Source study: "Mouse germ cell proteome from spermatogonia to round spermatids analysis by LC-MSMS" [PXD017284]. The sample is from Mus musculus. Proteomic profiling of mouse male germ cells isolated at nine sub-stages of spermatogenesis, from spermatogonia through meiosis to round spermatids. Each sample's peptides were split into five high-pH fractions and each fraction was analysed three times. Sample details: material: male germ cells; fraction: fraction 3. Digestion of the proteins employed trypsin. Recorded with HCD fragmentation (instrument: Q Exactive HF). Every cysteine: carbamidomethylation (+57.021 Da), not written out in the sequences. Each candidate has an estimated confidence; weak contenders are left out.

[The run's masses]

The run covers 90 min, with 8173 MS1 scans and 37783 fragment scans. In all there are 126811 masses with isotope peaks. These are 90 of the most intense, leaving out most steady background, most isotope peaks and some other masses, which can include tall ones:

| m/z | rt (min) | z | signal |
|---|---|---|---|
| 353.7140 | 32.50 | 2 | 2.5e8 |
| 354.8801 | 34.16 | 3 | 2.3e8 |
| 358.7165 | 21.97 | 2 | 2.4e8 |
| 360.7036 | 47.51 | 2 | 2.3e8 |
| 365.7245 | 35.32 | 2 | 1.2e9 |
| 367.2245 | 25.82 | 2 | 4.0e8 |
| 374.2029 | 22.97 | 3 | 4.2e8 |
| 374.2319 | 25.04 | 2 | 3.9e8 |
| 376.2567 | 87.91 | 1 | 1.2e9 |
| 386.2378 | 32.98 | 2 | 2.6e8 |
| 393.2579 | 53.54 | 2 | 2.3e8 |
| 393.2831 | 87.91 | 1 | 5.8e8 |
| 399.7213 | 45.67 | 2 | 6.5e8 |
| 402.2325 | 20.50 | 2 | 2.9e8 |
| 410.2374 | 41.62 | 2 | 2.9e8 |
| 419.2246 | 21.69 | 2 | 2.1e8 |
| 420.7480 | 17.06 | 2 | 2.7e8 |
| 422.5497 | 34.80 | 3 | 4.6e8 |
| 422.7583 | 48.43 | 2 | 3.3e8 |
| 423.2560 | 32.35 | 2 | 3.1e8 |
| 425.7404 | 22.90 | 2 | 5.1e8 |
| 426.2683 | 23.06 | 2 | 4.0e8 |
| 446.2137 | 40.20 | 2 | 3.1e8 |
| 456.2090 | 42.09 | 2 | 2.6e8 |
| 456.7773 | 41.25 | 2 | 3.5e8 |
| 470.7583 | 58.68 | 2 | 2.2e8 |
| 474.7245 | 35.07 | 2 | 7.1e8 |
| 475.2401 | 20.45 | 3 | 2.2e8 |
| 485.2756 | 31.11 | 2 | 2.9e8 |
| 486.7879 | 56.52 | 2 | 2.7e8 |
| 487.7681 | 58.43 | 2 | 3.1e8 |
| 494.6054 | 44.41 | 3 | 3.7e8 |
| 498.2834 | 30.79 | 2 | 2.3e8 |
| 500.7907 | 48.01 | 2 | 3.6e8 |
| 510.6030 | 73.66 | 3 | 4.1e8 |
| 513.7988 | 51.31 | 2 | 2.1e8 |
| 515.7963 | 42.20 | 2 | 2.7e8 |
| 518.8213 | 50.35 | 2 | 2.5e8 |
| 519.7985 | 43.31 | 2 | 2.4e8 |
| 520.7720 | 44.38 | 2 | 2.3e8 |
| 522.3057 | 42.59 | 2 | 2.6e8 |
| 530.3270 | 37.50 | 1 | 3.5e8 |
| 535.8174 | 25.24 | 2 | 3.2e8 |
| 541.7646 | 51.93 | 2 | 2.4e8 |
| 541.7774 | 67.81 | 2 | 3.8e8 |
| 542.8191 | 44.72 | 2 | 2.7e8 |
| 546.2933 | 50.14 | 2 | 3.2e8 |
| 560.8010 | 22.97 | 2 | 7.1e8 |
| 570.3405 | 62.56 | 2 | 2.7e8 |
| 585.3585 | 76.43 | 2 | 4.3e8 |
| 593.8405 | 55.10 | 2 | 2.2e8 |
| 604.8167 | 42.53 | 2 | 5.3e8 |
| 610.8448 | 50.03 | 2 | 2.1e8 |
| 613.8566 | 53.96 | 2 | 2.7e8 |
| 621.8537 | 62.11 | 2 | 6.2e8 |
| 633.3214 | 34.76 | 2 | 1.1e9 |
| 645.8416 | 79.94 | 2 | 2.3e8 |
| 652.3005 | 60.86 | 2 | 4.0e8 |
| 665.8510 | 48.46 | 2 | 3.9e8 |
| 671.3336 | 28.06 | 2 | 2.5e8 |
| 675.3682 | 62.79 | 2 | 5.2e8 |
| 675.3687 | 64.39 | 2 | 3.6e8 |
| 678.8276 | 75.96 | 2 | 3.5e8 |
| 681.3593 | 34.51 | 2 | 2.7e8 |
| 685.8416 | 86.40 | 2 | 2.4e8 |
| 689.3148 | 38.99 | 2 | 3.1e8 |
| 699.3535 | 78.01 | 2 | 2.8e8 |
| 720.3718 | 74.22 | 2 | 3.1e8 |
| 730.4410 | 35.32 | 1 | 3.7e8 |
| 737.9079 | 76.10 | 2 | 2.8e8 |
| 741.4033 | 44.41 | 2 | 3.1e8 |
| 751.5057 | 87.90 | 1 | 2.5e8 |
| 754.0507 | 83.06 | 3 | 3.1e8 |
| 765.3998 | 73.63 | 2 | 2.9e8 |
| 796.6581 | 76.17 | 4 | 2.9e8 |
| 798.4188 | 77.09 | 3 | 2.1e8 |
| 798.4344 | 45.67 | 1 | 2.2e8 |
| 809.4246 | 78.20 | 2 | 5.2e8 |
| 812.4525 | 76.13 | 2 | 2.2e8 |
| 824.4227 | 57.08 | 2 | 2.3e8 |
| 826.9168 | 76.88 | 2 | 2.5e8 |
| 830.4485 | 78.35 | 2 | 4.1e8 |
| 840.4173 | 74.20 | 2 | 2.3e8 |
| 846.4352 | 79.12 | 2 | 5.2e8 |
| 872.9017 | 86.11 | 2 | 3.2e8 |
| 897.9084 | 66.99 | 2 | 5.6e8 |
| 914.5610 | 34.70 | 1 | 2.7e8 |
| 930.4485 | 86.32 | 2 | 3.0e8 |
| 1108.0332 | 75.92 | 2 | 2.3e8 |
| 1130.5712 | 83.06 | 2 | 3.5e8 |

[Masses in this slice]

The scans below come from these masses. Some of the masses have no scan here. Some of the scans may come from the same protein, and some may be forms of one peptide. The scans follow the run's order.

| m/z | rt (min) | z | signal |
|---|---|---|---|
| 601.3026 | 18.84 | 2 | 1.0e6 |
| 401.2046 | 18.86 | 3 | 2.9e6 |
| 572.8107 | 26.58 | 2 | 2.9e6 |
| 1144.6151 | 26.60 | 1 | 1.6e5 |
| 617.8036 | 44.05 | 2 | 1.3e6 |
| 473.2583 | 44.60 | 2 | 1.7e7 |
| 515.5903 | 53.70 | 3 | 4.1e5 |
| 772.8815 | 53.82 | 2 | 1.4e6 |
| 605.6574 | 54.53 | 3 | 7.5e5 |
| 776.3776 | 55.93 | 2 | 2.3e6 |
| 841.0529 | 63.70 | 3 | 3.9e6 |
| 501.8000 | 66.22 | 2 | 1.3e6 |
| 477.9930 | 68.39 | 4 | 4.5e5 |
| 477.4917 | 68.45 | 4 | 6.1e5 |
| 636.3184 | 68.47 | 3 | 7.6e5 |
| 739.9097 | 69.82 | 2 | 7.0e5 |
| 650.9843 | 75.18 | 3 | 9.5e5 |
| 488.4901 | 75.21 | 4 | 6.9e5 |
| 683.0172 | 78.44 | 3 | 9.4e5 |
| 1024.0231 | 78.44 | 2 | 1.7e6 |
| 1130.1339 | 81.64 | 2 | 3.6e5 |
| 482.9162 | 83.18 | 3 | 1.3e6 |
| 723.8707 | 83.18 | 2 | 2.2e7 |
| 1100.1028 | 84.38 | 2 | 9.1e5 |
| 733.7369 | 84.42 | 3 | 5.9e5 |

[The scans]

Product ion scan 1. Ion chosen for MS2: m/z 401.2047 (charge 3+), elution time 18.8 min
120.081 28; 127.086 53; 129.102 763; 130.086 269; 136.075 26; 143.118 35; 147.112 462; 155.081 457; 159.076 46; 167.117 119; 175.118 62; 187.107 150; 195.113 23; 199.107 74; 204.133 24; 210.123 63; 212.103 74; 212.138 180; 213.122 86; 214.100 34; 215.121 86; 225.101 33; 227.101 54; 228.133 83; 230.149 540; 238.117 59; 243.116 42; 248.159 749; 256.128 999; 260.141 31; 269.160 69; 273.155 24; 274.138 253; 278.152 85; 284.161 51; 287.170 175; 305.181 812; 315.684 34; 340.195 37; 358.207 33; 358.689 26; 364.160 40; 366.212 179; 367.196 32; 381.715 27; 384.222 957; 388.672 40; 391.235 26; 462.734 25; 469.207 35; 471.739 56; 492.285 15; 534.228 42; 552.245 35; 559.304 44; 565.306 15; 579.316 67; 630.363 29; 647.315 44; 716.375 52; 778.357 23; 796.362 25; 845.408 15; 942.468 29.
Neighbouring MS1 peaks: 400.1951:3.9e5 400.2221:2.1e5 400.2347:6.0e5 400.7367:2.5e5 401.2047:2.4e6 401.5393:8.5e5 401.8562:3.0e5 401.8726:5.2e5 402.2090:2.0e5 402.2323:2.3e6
Fragment annotation: 147.112 [y1 +K], 278.152 [y2 +M], 391.235 [y3 +L], 492.285 [y4 +T], 579.316 [y5 +S], 716.375 [y6 +H], 358.689 [y6++], 845.408 [y7 +E], 942.468 [y8 +P], 471.739 [y8++], 260.141 [b2 +KM], 462.734 [b8++], 129.102 [y1-H2O], 130.086 [y1-NH3], 243.116 [b2-NH3], 469.207 [b4-NH3]
Match: KMPEHSTLMK (prob. 0.90)
Protein: Cyclin-dependent kinase 8 (Cdk8, Q8R3L8)

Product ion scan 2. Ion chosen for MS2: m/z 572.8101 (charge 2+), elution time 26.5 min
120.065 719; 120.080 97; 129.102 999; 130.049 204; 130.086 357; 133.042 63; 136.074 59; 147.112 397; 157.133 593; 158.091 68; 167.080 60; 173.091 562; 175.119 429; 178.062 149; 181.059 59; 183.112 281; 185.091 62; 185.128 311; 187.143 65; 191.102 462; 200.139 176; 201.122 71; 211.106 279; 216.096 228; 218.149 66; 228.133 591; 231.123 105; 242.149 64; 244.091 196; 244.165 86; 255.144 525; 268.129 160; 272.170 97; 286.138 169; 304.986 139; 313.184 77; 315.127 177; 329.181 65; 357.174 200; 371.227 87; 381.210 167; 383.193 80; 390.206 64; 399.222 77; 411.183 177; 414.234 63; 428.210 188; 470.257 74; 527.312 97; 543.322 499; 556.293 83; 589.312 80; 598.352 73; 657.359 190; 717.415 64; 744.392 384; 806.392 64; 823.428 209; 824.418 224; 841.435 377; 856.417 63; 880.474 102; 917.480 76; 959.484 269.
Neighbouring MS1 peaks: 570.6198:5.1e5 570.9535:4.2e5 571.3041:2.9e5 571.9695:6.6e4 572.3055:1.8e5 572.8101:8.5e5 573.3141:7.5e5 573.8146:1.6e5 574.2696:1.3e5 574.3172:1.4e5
Fragment annotation: 120.065 [y1 +T], 191.102 [y2 +A], 589.312 [y6], 717.415 [y7 +K], 917.480 [y9 +EA], 228.133 [b2 +LN], 357.174 [b3 +E], 428.210 [b4 +A], 841.435 [b8], 173.091 [y2-H2O], 211.106 [b2-NH3], 411.183 [b4-NH3], 823.428 [b8-H2O], 824.418 [b8-NH3], 200.139 [a2], 329.181 [a3], 268.129 [int(PST-H2O)], 286.138 [int(PST)], 313.184 [int(KPS)], 315.127 [int(NEA)], 399.222 [int(PSTI)], 414.234 [int(KPST)], 470.257 [int(PSTIA)]
Match: LNEAKPSTIAT (prob. 0.99)
Protein: Eukaryotic translation initiation factor 6 (Eif6, O55135)

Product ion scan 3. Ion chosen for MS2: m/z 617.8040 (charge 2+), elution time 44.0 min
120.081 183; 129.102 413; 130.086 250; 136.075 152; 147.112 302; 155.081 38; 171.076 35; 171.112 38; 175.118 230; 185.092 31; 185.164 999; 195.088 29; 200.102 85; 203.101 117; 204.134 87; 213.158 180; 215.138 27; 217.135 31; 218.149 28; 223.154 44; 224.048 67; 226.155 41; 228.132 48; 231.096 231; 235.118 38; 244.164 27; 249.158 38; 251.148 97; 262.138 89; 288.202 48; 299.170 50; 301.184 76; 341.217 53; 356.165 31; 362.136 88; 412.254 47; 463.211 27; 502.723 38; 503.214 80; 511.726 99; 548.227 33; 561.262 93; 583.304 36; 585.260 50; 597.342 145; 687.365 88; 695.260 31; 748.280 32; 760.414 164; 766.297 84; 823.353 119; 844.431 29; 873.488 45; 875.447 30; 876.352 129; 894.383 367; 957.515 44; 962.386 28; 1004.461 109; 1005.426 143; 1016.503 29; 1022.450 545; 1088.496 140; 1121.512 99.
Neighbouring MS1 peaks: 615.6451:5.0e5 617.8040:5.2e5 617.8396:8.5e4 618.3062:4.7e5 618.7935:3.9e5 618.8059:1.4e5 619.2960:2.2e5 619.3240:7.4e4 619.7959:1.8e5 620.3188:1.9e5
Fragment annotation: 147.112 [y1 +K], 548.227 [y4 +YTD(na)], 823.353 [y6 +FQ], 894.383 [y7 +A], 1022.450 [y8 +Q], 511.726 [y8++], 1121.512 [y9 +V], 561.262 [y9++], 213.158 [b2 +LV], 341.217 [b3 +Q], 412.254 [b4 +A], 1088.496 [b9], 129.102 [y1-H2O], 130.086 [y1-NH3], 1005.426 [y8-NH3], 502.723 [y8-H2O++], 503.214 [y8-NH3++], 185.164 [a2], 200.102 [int(QA)], 228.132 [int(VQ)], 299.170 [int(VQA)], 120.081 [imm F], 136.075 [imm Y]
Match: LVQAFQYTDK plus a sodium ion in place of a proton (+21.982 Da), site not determined (prob. 0.90)
Protein: Peroxiredoxin-4 (Prdx4, O08807)

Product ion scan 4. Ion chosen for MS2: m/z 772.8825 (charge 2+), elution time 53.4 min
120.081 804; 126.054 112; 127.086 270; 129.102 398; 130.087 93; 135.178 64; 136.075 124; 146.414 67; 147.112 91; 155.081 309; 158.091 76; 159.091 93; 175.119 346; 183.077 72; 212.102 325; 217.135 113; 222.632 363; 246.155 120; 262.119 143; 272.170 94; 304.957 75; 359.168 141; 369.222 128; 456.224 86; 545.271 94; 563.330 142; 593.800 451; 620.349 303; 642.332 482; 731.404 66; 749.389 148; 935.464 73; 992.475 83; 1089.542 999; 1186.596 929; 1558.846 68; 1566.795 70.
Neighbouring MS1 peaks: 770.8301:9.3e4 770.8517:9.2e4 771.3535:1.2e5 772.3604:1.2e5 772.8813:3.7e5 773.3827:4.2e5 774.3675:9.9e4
Fragment annotation: 175.119 [y1 +R], 272.170 [y2 +P], 369.222 [y3 +P], 563.330 [y5 +PP], 620.349 [y6 +G], 749.389 [y7 +E], 935.464 [y8 +W], 992.475 [y9 +G], 1089.542 [y10 +P], 545.271 [y10++], 1186.596 [y11 +P], 593.800 [y11++], 642.332 [y12++ +P], 262.119 [b3 +FGG], 359.168 [b4 +P], 456.224 [b5 +P], 158.091 [y1-NH3], 127.086 [int(GP-CO)], 155.081 [int(GP)], 212.102 [int(GGP)], 120.081 [imm F], 159.091 [imm W]
Match: FGGPPPGWEGPPPPR (prob. 0.99)
Protein: Probable RNA-binding protein 46 (Rbm46, P86049)

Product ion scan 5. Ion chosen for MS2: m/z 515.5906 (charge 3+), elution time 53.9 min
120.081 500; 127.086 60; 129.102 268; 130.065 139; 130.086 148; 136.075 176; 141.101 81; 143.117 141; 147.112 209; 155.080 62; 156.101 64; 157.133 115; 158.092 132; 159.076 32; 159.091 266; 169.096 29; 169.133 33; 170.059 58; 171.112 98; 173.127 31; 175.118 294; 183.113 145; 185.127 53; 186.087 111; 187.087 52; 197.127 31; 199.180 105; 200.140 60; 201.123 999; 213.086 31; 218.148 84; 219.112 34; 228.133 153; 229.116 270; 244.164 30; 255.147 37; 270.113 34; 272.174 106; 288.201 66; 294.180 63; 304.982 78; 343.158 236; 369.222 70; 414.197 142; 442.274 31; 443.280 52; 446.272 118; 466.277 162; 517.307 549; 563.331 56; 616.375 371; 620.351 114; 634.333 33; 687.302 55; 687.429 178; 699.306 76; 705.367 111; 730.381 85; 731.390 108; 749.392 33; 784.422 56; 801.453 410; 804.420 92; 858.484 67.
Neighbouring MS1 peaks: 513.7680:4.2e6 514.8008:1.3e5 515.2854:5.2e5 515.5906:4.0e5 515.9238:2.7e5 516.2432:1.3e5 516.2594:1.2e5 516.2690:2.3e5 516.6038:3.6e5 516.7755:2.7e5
Same neutral mass as scan 4, at another charge and at about the same time. Recurring here: that scan's y1, y2, y3, y5, y6 and y7.
Fragment annotation: 175.118 [y1 +R], 272.174 [y2 +P], 369.222 [y3 +P], 466.277 [y4 +P], 563.331 [y5 +P], 620.351 [y6 +G], 749.392 [y7 +E], 158.092 [y1-NH3], 255.147 [y2-NH3], 731.390 [y7-H2O], 187.087 [b2-H2O], 120.081 [imm F], 159.091 [imm W]
Match: FGGPPPGWEGPPPPR (prob. 0.99)
Protein: Probable RNA-binding protein 46 (Rbm46, P86049)
Probably mixed in: DINAVAASLR/2 at m/z 515.29, with 229.116 [b2], 288.201 [y2], 343.158 [b3], 414.197 [b4], 446.272 [y4], 517.307 [y5], 616.375 [y6], 801.453 [y8]

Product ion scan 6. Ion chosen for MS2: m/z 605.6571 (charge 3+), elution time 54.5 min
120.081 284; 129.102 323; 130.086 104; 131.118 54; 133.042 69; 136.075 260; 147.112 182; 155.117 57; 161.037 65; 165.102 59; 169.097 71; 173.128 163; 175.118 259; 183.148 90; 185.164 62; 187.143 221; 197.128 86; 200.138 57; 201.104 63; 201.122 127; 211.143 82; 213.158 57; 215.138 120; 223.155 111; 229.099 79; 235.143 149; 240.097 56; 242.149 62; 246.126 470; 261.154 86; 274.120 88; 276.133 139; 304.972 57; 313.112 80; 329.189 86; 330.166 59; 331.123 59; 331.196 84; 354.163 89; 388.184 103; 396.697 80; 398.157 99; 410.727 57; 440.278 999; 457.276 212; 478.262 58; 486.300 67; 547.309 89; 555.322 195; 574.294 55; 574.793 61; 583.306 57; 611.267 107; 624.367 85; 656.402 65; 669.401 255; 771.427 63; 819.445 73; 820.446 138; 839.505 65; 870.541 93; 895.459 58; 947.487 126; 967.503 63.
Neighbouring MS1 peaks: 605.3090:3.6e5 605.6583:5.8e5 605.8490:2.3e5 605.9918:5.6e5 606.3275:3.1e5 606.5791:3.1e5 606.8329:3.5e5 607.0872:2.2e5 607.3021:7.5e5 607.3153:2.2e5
Fragment annotation: 147.112 [y1 +K], 261.154 [y2 +N], 457.276 [y4 +PV], 656.402 [y6 +AK], 870.541 [y8 +TL], 771.427 [y15++], 274.120 [b2 +CI], 129.102 [y1-H2O], 130.086 [y1-NH3], 133.042 [a1], 246.126 [a2]
Match: CIDGASIEVTLAKPVNK (prob. 0.90)
Protein: Probable RNA-binding protein 46 (Rbm46, P86049)

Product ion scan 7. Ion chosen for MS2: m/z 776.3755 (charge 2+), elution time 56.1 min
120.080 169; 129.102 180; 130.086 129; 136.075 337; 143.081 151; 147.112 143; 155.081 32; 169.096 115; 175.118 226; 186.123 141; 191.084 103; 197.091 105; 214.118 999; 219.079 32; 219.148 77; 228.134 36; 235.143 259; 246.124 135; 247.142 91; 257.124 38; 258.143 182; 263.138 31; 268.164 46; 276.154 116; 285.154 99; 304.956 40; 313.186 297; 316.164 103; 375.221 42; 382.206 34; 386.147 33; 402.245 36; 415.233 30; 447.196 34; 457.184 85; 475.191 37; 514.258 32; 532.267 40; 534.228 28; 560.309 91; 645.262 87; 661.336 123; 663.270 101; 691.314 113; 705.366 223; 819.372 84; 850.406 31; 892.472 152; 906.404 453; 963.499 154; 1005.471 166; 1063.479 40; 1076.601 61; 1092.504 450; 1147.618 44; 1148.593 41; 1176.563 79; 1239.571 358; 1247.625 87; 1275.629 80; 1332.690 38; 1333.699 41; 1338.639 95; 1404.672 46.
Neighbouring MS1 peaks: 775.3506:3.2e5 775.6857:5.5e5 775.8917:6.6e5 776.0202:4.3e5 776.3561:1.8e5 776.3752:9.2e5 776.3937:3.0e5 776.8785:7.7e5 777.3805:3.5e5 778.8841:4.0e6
Fragment annotation: 175.118 [y1 +R], 402.245 [y3 +NI], 691.314 [y5 +CE], 819.372 [y6 +Q], 906.404 [y7 +S], 1005.471 [y8 +V], 1092.504 [y9 +S], 1239.571 [y10 +F], 1338.639 [y11 +V], 214.118 [b2 +VN], 313.186 [b3 +V], 514.258 [y4-NH3], 197.091 [b2-NH3], 186.123 [a2], 219.148 [int(VF-CO)], 228.134 [int(NI)], 247.142 [int(VF)], 475.191 [int(VSQC)], 120.080 [imm F]
Match: VNVFSVSQCENIR (prob. 0.99)
Protein: Origin recognition complex subunit 3 (Orc3, Q9JK30)

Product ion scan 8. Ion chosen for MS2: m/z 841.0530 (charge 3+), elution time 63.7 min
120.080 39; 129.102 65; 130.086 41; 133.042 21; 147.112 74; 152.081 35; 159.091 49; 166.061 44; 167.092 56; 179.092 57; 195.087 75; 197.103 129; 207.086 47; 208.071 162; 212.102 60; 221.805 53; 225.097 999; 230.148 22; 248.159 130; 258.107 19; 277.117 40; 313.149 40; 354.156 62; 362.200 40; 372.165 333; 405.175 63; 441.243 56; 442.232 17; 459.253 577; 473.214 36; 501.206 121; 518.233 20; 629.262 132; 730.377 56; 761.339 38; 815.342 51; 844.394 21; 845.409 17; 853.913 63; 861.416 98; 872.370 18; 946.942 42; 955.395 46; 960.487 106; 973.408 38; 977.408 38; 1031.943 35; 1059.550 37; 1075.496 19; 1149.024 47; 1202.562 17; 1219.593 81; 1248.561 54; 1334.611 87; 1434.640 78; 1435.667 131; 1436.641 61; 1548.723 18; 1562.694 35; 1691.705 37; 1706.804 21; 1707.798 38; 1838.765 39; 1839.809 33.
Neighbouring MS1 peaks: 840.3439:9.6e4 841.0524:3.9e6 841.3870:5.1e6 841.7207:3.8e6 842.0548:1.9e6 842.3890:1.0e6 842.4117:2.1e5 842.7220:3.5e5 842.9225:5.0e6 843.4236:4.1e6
Fragment annotation: 147.112 [y1 +K], 248.159 [y2 +T], 362.200 [y3 +N], 459.253 [y4 +P], 730.377 [y6 +RD], 861.416 [y7 +M], 960.487 [y8 +V], 1059.550 [y9 +V], 1219.593 [y10 +C], 1334.611 [y11 +D], 1435.667 [y12 +T], 1548.723 [y13 +L], 1706.804 [y15 +GT], 853.913 [y15++], 946.942 [y16++ +W], 1075.496 [y18++ +EQ], 1149.024 [y19++ +F], 225.097 [b2 +SH], 372.165 [b3 +F], 501.206 [b4 +E], 629.262 [b5 +Q], 815.342 [b6 +W], 872.370 [b7 +G], 973.408 [b8 +T], 1031.943 [b17++], 129.102 [y1-H2O], 130.086 [y1-NH3], 230.148 [y2-H2O], 441.243 [y4-H2O], 442.232 [y4-NH3], 844.394 [y7-NH3], 1202.562 [y10-NH3], 207.086 [b2-H2O], 354.156 [b3-H2O], 955.395 [b8-H2O], 197.103 [a2], 473.214 [a4], 212.102 [int(PN)], 258.107 [int(EQ)], 277.117 [int(FE)], 313.149 [int(PNT)], 405.175 [int(FEQ)], 120.080 [imm F], 133.042 [imm C(cam)], 159.091 [imm W], 1707.798 [y15 isotope]
Match: SHFEQWGTLTDCVVMRDPNTK (prob. 0.99)
Protein: Heterogeneous nuclear ribonucleoprotein A1 (Hnrnpa1, P49312)

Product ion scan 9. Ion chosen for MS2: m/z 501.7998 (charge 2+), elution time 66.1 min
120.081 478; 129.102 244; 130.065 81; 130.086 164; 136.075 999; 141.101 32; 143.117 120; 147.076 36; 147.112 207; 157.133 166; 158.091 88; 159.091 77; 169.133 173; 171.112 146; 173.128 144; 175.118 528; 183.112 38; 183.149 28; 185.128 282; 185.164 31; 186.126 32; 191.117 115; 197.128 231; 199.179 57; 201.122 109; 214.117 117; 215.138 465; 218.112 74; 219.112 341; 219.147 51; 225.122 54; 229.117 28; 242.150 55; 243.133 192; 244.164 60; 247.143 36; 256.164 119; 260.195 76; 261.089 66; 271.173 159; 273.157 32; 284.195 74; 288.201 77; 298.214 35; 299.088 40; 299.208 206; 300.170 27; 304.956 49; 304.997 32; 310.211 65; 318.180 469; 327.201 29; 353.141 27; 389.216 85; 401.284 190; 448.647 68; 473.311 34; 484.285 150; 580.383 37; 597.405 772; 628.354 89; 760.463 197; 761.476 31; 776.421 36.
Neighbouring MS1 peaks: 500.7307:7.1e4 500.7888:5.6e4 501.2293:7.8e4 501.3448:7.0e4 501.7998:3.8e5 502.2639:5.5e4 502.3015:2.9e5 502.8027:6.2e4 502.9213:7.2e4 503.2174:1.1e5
Fragment annotation: 175.118 [y1 +R], 288.201 [y2 +L], 401.284 [y3 +L], 597.405 [y5 +PV], 299.208 [y5++], 760.463 [y6 +Y], 243.133 [b2 +EL], 158.091 [y1-NH3], 271.173 [y2-NH3], 580.383 [y5-NH3], 225.122 [b2-H2O], 215.138 [a2], 169.133 [int(PV-CO)], 197.128 [int(PV)], 310.211 [int(PVL)], 136.075 [imm Y]
Match: ELYPVLLR (prob. 0.98)
Protein: RNA polymerase II-associated protein 1 (Rpap1, Q80TE0)

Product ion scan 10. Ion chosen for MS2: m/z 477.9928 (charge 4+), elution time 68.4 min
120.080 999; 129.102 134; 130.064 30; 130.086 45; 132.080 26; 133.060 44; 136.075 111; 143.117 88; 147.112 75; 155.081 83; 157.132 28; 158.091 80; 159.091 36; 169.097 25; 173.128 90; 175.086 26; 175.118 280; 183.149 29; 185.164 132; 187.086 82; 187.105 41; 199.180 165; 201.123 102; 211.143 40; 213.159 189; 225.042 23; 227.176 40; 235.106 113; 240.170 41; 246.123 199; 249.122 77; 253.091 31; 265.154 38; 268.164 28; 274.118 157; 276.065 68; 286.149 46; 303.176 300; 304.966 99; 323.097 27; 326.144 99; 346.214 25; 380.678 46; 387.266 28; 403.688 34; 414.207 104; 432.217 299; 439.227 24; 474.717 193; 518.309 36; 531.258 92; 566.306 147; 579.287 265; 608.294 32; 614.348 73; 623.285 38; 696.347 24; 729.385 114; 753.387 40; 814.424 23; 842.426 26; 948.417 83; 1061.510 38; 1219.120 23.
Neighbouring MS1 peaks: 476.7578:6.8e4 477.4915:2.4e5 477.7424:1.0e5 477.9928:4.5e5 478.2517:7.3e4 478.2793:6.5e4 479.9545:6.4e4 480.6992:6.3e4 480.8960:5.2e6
Fragment annotation: 175.118 [y1 +R], 303.176 [y2 +Q], 432.217 [y3 +E], 579.287 [y4 +F], 326.144 [b3 +STH], 439.227 [b4 +I], 696.347 [b6 +WA], 474.717 [b8++ +HD], 1061.510 [b9 +L], 531.258 [b9++], 608.294 [b11++ +PG], 158.091 [y1-NH3], 286.149 [y2-NH3], 414.207 [y3-H2O], 155.081 [int(PG)], 183.149 [int(LP-CO)], 211.143 [int(LP)], 253.091 [int(HD)], 268.164 [int(LPG)], 120.080 [imm F], 159.091 [imm W]
Match: STHIWAHDLPGLFEQR selected as M+2 (prob. 0.99)
Protein: Mitogen-activated protein kinase kinase kinase kinase 2 (Map4k2, Q61161)

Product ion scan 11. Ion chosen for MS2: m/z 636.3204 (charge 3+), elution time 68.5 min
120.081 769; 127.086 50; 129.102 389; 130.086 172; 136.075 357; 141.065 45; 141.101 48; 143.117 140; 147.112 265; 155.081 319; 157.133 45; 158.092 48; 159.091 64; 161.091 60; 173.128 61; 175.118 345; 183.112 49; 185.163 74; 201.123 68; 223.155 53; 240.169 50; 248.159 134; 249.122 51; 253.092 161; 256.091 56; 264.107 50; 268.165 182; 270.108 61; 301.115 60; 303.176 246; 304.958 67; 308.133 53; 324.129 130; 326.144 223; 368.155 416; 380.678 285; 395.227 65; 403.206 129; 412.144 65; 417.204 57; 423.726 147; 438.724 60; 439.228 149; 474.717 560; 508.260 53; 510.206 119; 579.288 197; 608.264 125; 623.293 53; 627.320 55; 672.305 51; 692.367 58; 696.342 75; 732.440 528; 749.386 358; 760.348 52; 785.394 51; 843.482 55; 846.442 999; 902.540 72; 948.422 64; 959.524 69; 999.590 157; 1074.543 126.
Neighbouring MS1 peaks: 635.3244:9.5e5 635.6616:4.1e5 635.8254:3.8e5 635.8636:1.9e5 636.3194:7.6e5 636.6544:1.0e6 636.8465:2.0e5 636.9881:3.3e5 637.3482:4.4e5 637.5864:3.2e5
Fragment annotation: 175.118 [y1 +R], 303.176 [y2 +Q], 579.288 [y4 +FE], 692.367 [y5 +L], 749.386 [y6 +G], 846.442 [y7 +P], 423.726 [y7++], 959.524 [y8 +L], 1074.543 [y9 +D], 326.144 [b3 +STH], 439.228 [b4 +I], 696.342 [b6 +WA], 417.204 [b7++ +H], 948.422 [b8 +D], 474.717 [b8++], 158.092 [y1-NH3], 308.133 [b3-H2O], 161.091 [a2], 127.086 [int(PG-CO)], 155.081 [int(PG)], 253.092 [int(HD)], 268.165 [int(LPG)], 324.129 [int(AHD)], 508.260 [int(HIWA)], 510.206 [int(WAHD)], 120.081 [imm F], 159.091 [imm W]
Match: STHIWAHDLPGLFEQR (prob. 0.99)
Protein: Mitogen-activated protein kinase kinase kinase kinase 2 (Map4k2, Q61161)

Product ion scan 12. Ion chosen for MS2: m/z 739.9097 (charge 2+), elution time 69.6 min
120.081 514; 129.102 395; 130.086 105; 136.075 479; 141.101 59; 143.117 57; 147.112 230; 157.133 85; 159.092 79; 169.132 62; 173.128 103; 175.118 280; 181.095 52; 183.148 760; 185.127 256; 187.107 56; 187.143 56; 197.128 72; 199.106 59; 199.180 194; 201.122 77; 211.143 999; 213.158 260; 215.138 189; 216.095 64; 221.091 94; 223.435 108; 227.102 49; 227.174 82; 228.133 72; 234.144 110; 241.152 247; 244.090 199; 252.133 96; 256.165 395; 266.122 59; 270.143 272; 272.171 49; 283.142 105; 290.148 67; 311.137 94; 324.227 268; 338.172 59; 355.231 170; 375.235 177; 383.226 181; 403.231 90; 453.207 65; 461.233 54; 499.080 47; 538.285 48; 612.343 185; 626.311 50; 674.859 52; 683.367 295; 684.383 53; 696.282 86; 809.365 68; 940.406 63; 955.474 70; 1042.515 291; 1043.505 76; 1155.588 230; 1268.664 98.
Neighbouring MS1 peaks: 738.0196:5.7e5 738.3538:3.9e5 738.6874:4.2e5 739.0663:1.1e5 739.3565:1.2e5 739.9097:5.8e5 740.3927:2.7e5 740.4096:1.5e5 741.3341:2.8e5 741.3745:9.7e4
Fragment annotation: 147.112 [y1 +K], 234.144 [y2 +S], 612.343 [y5 +HQI], 955.474 [y8 +DLN(deam)], 1042.515 [y9 +S], 1155.588 [y10 +L], 683.367 [y12++ +PL], 211.143 [b2 +IP], 324.227 [b3 +L], 129.102 [y1-H2O], 130.086 [y1-NH3], 674.859 [y12-NH3++], 183.148 [a2]
Match: IPLLSDLN(deam)HQISK (prob. 0.95)
Protein: Peroxiredoxin-4 (Prdx4, O08807)

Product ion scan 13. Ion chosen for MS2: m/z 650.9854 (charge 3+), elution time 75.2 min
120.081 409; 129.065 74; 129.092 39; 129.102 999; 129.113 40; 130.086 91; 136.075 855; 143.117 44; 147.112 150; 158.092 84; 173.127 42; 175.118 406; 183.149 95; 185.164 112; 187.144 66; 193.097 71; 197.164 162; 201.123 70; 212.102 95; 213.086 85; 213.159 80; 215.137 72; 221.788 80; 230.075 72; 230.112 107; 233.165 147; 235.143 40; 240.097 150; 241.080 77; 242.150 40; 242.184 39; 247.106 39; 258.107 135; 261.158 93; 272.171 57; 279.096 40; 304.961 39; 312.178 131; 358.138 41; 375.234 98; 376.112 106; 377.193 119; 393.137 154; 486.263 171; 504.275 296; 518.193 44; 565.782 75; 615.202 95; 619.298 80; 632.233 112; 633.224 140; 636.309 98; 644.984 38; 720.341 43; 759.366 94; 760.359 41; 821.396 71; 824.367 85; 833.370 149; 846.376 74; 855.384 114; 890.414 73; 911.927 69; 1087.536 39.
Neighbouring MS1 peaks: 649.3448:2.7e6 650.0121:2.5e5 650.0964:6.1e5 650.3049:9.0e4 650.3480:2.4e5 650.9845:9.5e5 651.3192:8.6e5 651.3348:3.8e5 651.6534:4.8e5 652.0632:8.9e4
Fragment annotation: 175.118 [y1 +R], 375.234 [y3 +SL], 504.275 [y4 +E], 619.298 [y5 +D], 720.341 [y6 +T], 821.396 [y7 +T], 855.384 [y15++], 911.927 [y16++ +L], 242.184 [b2 +KL], 565.782 [b10++], 158.092 [y1-NH3], 486.263 [y4-H2O], 846.376 [y15-H2O++], 644.984 [p-H2O+++], 120.081 [imm F], 129.113 [imm R]
Match: KLFIGGLSFETTDESLR with a calcium ion in place of two protons (+37.947 Da) (unlocalised) (prob. 0.90)
Protein: Heterogeneous nuclear ribonucleoprotein A1 (Hnrnpa1, P49312)

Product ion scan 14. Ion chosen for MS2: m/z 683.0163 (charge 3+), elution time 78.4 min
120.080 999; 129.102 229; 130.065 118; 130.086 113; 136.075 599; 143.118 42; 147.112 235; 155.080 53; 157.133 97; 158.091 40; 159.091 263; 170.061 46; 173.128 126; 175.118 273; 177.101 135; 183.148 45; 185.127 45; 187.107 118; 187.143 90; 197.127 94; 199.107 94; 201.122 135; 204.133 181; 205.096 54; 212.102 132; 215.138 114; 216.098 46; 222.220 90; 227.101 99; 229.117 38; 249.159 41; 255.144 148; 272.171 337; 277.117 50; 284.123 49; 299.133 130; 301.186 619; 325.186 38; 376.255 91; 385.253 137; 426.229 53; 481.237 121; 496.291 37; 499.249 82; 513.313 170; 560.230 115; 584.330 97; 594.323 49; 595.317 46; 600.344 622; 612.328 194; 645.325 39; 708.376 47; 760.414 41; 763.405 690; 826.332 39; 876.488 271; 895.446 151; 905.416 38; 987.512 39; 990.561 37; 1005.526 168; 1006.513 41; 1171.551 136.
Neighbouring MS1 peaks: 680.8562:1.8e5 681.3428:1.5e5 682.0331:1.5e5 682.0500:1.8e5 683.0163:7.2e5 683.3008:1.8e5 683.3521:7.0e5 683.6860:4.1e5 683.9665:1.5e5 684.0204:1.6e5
Fragment annotation: 175.118 [y1 +R], 272.171 [y2 +P], 385.253 [y3 +L], 513.313 [y4 +Q], 600.344 [y5 +S], 763.405 [y6 +Y], 876.488 [y7 +L], 1005.526 [y8 +E], 645.325 [y17+++], 325.186 [b3 +LPN], 499.249 [b5 +SS], 612.328 [b6 +L], 895.446 [b9 +PEG], 1171.551 [b11 +FE], 158.091 [y1-NH3], 255.144 [y2-NH3], 496.291 [y4-NH3], 987.512 [y8-H2O], 481.237 [b5-H2O], 594.323 [b6-H2O], 183.148 [a2], 173.128 [int(SL-CO)], 177.101 [int(GF-CO)], 199.107 [int(PE-CO)], 201.122 [int(SL)], 205.096 [int(GF)], 212.102 [int(PN)], 216.098 [int(SQ)], 227.101 [int(PE)], 277.117 [int(FE)], 284.123 [int(PEG)], 299.133 [int(PNS)], 426.229 [int(SQLP)], 560.230 [int(PEGFE)], 120.080 [imm F], 136.075 [imm Y]
Match: LPNSSLPEGFELYSQLPR (prob. 0.99)
Protein: RNA polymerase II-associated protein 1 (Rpap1, Q80TE0)

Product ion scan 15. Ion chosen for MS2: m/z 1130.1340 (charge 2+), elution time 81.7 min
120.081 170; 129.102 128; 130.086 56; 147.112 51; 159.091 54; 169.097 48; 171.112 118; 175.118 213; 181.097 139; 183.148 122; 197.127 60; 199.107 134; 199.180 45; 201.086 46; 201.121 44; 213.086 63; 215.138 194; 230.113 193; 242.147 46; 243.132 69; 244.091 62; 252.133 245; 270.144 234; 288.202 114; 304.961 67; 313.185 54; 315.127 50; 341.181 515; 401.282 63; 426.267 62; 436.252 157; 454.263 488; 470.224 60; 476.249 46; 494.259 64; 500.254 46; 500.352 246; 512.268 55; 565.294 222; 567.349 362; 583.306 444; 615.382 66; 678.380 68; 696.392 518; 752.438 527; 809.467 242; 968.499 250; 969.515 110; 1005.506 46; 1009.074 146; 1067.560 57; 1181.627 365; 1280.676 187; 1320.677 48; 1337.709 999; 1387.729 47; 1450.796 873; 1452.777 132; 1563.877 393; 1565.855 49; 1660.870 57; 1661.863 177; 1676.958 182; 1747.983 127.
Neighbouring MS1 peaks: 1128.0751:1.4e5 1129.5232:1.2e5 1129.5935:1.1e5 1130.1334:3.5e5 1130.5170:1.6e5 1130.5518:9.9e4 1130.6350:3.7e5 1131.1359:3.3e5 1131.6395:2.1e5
Fragment annotation: 175.118 [y1 +R], 288.202 [y2 +L], 401.282 [y3 +I], 500.352 [y4 +V], 615.382 [y5 +D], 752.438 [y6 +H], 968.499 [y8 +TD], 1067.560 [y9 +V], 1181.627 [y10 +N], 1280.676 [y11 +V], 1337.709 [y12 +G], 1450.796 [y13 +L], 1563.877 [y14 +I], 1676.958 [y15 +L], 1747.983 [y16 +A], 1009.074 [y19++ +PTA], 243.132 [b2 +EI], 512.268 [b5 +PTA], 583.306 [b6 +A], 696.392 [b7 +L], 809.467 [b8 +I], 1320.677 [y12-NH3], 494.259 [b5-H2O], 565.294 [b6-H2O], 678.380 [b7-H2O], 215.138 [a2], 171.112 [int(LG)], 181.097 [int(PT-H2O)], 199.107 [int(PT)], 201.121 [int(VT)], 252.133 [int(PTA-H2O)], 270.144 [int(PTA)], 313.185 [int(VNV)], 341.181 [int(PTAA)], 454.263 [int(PTAAL)], 567.349 [int(PTAALI)]
Match: EIPTAALILGVNVTDHDVILR (prob. 0.99)
Protein: Origin recognition complex subunit 3 (Orc3, Q9JK30)

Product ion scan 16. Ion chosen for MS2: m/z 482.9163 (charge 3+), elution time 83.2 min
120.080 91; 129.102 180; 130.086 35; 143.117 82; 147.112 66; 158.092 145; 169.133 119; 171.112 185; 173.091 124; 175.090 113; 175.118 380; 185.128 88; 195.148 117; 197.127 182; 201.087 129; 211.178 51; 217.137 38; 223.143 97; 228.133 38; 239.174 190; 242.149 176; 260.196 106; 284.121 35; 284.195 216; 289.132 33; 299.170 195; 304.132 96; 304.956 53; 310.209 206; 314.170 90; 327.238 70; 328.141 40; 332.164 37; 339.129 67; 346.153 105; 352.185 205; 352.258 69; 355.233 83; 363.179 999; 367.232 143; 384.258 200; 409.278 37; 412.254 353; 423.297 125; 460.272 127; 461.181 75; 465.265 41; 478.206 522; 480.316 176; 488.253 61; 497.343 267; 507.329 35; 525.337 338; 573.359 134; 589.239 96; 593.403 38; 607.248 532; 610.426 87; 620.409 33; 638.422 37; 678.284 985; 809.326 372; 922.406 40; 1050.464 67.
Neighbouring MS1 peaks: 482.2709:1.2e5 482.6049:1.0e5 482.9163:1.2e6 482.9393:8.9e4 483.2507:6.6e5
Fragment annotation: 175.118 [y1 +R], 363.179 [y3 +GM], 478.206 [y4 +D], 607.248 [y5 +E], 678.284 [y6 +A], 809.326 [y7 +M], 922.406 [y8 +L], 1050.464 [y10 +GA], 171.112 [b2 +LG], 284.195 [b3 +L], 525.337 [b6 +LGA], 638.422 [b7 +L], 158.092 [y1-NH3], 289.132 [y2-NH3], 346.153 [y3-NH3], 461.181 [y4-NH3], 589.239 [y5-H2O], 507.329 [b6-H2O], 620.409 [b7-H2O], 143.117 [a2], 497.343 [a6], 610.426 [a7], 173.091 [int(AE-CO)], 185.128 [int(AL)], 201.087 [int(AE)], 242.149 [int(LGA)], 355.233 [int(LLGA)]
Match: LGLLGALMAEDGMR (prob. 0.99)
Protein: Sentrin-specific protease 3 (Senp3, Q9EP97)

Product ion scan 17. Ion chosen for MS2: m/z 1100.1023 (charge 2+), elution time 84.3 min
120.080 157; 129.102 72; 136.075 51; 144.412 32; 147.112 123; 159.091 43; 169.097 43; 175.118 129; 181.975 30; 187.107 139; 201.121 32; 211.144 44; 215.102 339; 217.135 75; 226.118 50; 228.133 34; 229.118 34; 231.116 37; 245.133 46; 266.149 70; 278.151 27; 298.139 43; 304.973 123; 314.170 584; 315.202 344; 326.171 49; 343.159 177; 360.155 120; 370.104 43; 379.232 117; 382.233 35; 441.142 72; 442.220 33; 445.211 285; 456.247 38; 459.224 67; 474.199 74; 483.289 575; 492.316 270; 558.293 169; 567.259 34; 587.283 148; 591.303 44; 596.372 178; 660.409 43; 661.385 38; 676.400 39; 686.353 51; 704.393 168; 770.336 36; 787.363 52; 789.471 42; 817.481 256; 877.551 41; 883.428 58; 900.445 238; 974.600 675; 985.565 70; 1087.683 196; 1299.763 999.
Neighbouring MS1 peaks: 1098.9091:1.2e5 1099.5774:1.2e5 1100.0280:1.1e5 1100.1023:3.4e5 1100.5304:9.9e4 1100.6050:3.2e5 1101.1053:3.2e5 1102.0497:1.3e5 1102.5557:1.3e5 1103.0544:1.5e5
Fragment annotation: 147.112 [y1 +K], 315.202 [y3 +PA], 483.289 [y5 +PA], 596.372 [y6 +L], 877.551 [y9 +PAL], 974.600 [y10 +P], 1087.683 [y11 +L], 1299.763 [y13 +PD], 215.102 [b2 +DV], 314.170 [b3 +V], 445.211 [b4 +M], 558.293 [b5 +L], 787.363 [b7 +DN], 900.445 [b8 +L], 129.102 [y1-H2O], 201.121 [y2-NH3], 770.336 [b7-NH3], 883.428 [b8-NH3], 187.107 [a2], 169.097 [int(PA)], 211.144 [int(LP)], 217.135 [int(ML-CO)], 228.133 [int(NL)], 229.118 [int(LD)], 231.116 [int(VM)], 245.133 [int(ML)], 266.149 [int(PPA)], 326.171 [int(LPD)], 343.159 [int(LDN)], 360.155 [int(MLD)], 379.232 [int(LPPA)], 456.247 [int(LDNL)], 459.224 [int(VMLD)], 474.199 [int(MLDN)], 492.316 [int(PPALL)]
Match: DVVMLDNLPDLPPALLPAPAK (prob. 0.99)
Protein: RNA polymerase II-associated protein 1 (Rpap1, Q80TE0)

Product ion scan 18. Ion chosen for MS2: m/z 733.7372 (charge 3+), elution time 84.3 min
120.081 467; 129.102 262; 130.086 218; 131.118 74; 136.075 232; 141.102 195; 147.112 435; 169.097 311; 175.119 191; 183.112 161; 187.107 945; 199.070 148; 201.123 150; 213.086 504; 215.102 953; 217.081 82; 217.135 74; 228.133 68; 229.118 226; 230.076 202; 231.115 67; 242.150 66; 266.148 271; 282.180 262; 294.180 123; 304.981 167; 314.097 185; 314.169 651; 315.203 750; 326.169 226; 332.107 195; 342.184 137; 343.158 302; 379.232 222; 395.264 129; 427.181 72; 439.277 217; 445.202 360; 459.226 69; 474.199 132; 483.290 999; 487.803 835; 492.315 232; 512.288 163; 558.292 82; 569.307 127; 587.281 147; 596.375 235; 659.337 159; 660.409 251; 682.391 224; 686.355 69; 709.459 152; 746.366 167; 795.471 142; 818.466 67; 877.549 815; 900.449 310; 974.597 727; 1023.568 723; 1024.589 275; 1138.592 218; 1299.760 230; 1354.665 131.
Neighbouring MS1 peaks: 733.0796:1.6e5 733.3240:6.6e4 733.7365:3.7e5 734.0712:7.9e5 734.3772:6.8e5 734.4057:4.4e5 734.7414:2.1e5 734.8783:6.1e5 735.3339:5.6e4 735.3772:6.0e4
The same neutral mass as scan 17, in a different charge state and at about the same time. The peaks in common include that scan's b8, y1, y3, y5, y6, y9, y10 and y13.
Fragment annotation: 147.112 [y1 +K], 315.203 [y3 +PA], 483.290 [y5 +PA], 242.150 [y5++], 596.375 [y6 +L], 709.459 [y7 +L], 877.549 [y9 +PA], 439.277 [y9++], 974.597 [y10 +P], 487.803 [y10++], 1299.760 [y13 +PDL], 215.102 [b2 +DV], 314.169 [b3 +V], 558.292 [b5 +ML], 900.449 [b8 +DNL], 129.102 [y1-H2O], 130.086 [y1-NH3], 201.123 [y2-NH3], 187.107 [a2], 141.102 [int(PA-CO)], 169.097 [int(PA)], 213.086 [int(PD)], 228.133 [int(NL)], 229.118 [int(LD)], 230.076 [int(DN)], 231.115 [int(VM)], 266.148 [int(PPA)], 282.180 [int(PAL)], 326.169 [int(LPD)], 343.158 [int(LDN)], 379.232 [int(LPPA)], 395.264 [int(PALL)], 459.226 [int(VMLD)], 474.199 [int(MLDN)], 492.315 [int(PPALL)]
Match: DVVMLDNLPDLPPALLPAPAK (prob. 0.99)
Protein: RNA polymerase II-associated protein 1 (Rpap1, Q80TE0)

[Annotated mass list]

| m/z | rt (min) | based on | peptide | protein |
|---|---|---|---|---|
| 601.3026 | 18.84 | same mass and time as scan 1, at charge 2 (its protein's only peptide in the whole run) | KMPEHSTLMK | Cdk8 (rests on one peptide) |
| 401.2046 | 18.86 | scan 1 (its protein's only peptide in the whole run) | KMPEHSTLMK | Cdk8 (rests on one peptide) |
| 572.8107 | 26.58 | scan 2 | LNEAKPSTIAT | Eif6 |
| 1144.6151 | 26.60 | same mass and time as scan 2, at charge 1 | LNEAKPSTIAT | Eif6 |
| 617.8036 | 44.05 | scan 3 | LVQAFQYTDK and a sodium ion in place of a proton (+21.982 Da), position not fixed by the fragments | Prdx4 |
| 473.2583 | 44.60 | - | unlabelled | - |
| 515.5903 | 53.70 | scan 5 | FGGPPPGWEGPPPPR | Rbm46 |
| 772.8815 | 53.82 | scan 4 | FGGPPPGWEGPPPPR | Rbm46 |
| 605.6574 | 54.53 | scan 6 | CIDGASIEVTLAKPVNK | Rbm46 |
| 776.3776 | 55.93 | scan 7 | VNVFSVSQCENIR | Orc3 |
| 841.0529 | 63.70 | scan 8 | SHFEQWGTLTDCVVMRDPNTK | Hnrnpa1 |
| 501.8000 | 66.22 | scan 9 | ELYPVLLR | Rpap1 |
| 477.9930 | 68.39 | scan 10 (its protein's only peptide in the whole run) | STHIWAHDLPGLFEQR selected as M+2 | Map4k2 (rests on one peptide) |
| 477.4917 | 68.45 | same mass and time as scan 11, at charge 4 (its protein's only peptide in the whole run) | STHIWAHDLPGLFEQR | Map4k2 (rests on one peptide) |
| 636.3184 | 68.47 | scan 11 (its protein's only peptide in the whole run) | STHIWAHDLPGLFEQR | Map4k2 (rests on one peptide) |
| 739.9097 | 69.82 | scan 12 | IPLLSDLN(deam)HQISK | Prdx4 |
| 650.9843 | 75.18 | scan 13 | KLFIGGLSFETTDESLR plus a calcium ion in place of two protons (+37.947 Da), site not determined | Hnrnpa1 |
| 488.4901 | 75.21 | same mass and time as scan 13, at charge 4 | KLFIGGLSFETTDESLR + a calcium ion in place of two protons (+37.947 Da) (site open) | Hnrnpa1 |
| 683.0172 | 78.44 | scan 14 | LPNSSLPEGFELYSQLPR | Rpap1 |
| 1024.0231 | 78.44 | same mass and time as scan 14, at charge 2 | LPNSSLPEGFELYSQLPR | Rpap1 |
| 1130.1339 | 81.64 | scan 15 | EIPTAALILGVNVTDHDVILR | Orc3 |
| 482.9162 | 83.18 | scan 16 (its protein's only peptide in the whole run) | LGLLGALMAEDGMR | Senp3 (rests on one peptide) |
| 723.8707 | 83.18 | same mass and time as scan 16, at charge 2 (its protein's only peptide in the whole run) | LGLLGALMAEDGMR | Senp3 (rests on one peptide) |
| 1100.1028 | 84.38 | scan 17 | DVVMLDNLPDLPPALLPAPAK | Rpap1 |
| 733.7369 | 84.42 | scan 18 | DVVMLDNLPDLPPALLPAPAK | Rpap1 |

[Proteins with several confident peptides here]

- Scans 3 and 12: 2 peptides of Peroxiredoxin-4 (Prdx4, O08807). These scans cover residues 177-189 and 234-243 of its 274 residues.
- Scans 4, 5 and 6: 2 peptides of Probable RNA-binding protein 46 (Rbm46, P86049). These scans cover residues 45-59 and 295-311 of its 533 residues.
- Scans 7 and 15: 2 peptides of Origin recognition complex subunit 3 (Orc3, Q9JK30). These scans cover residues 106-126 and 361-373 of its 715 residues.
- Scans 8 and 13: 2 peptides of Heterogeneous nuclear ribonucleoprotein A1 (Hnrnpa1, P49312). These scans cover residues 15-52 of its 320 residues.
- Scans 9, 14, 17 and 18: 3 peptides of RNA polymerase II-associated protein 1 (Rpap1, Q80TE0). These scans cover residues 55-75, 709-716 and 1371-1388 of its 1409 residues.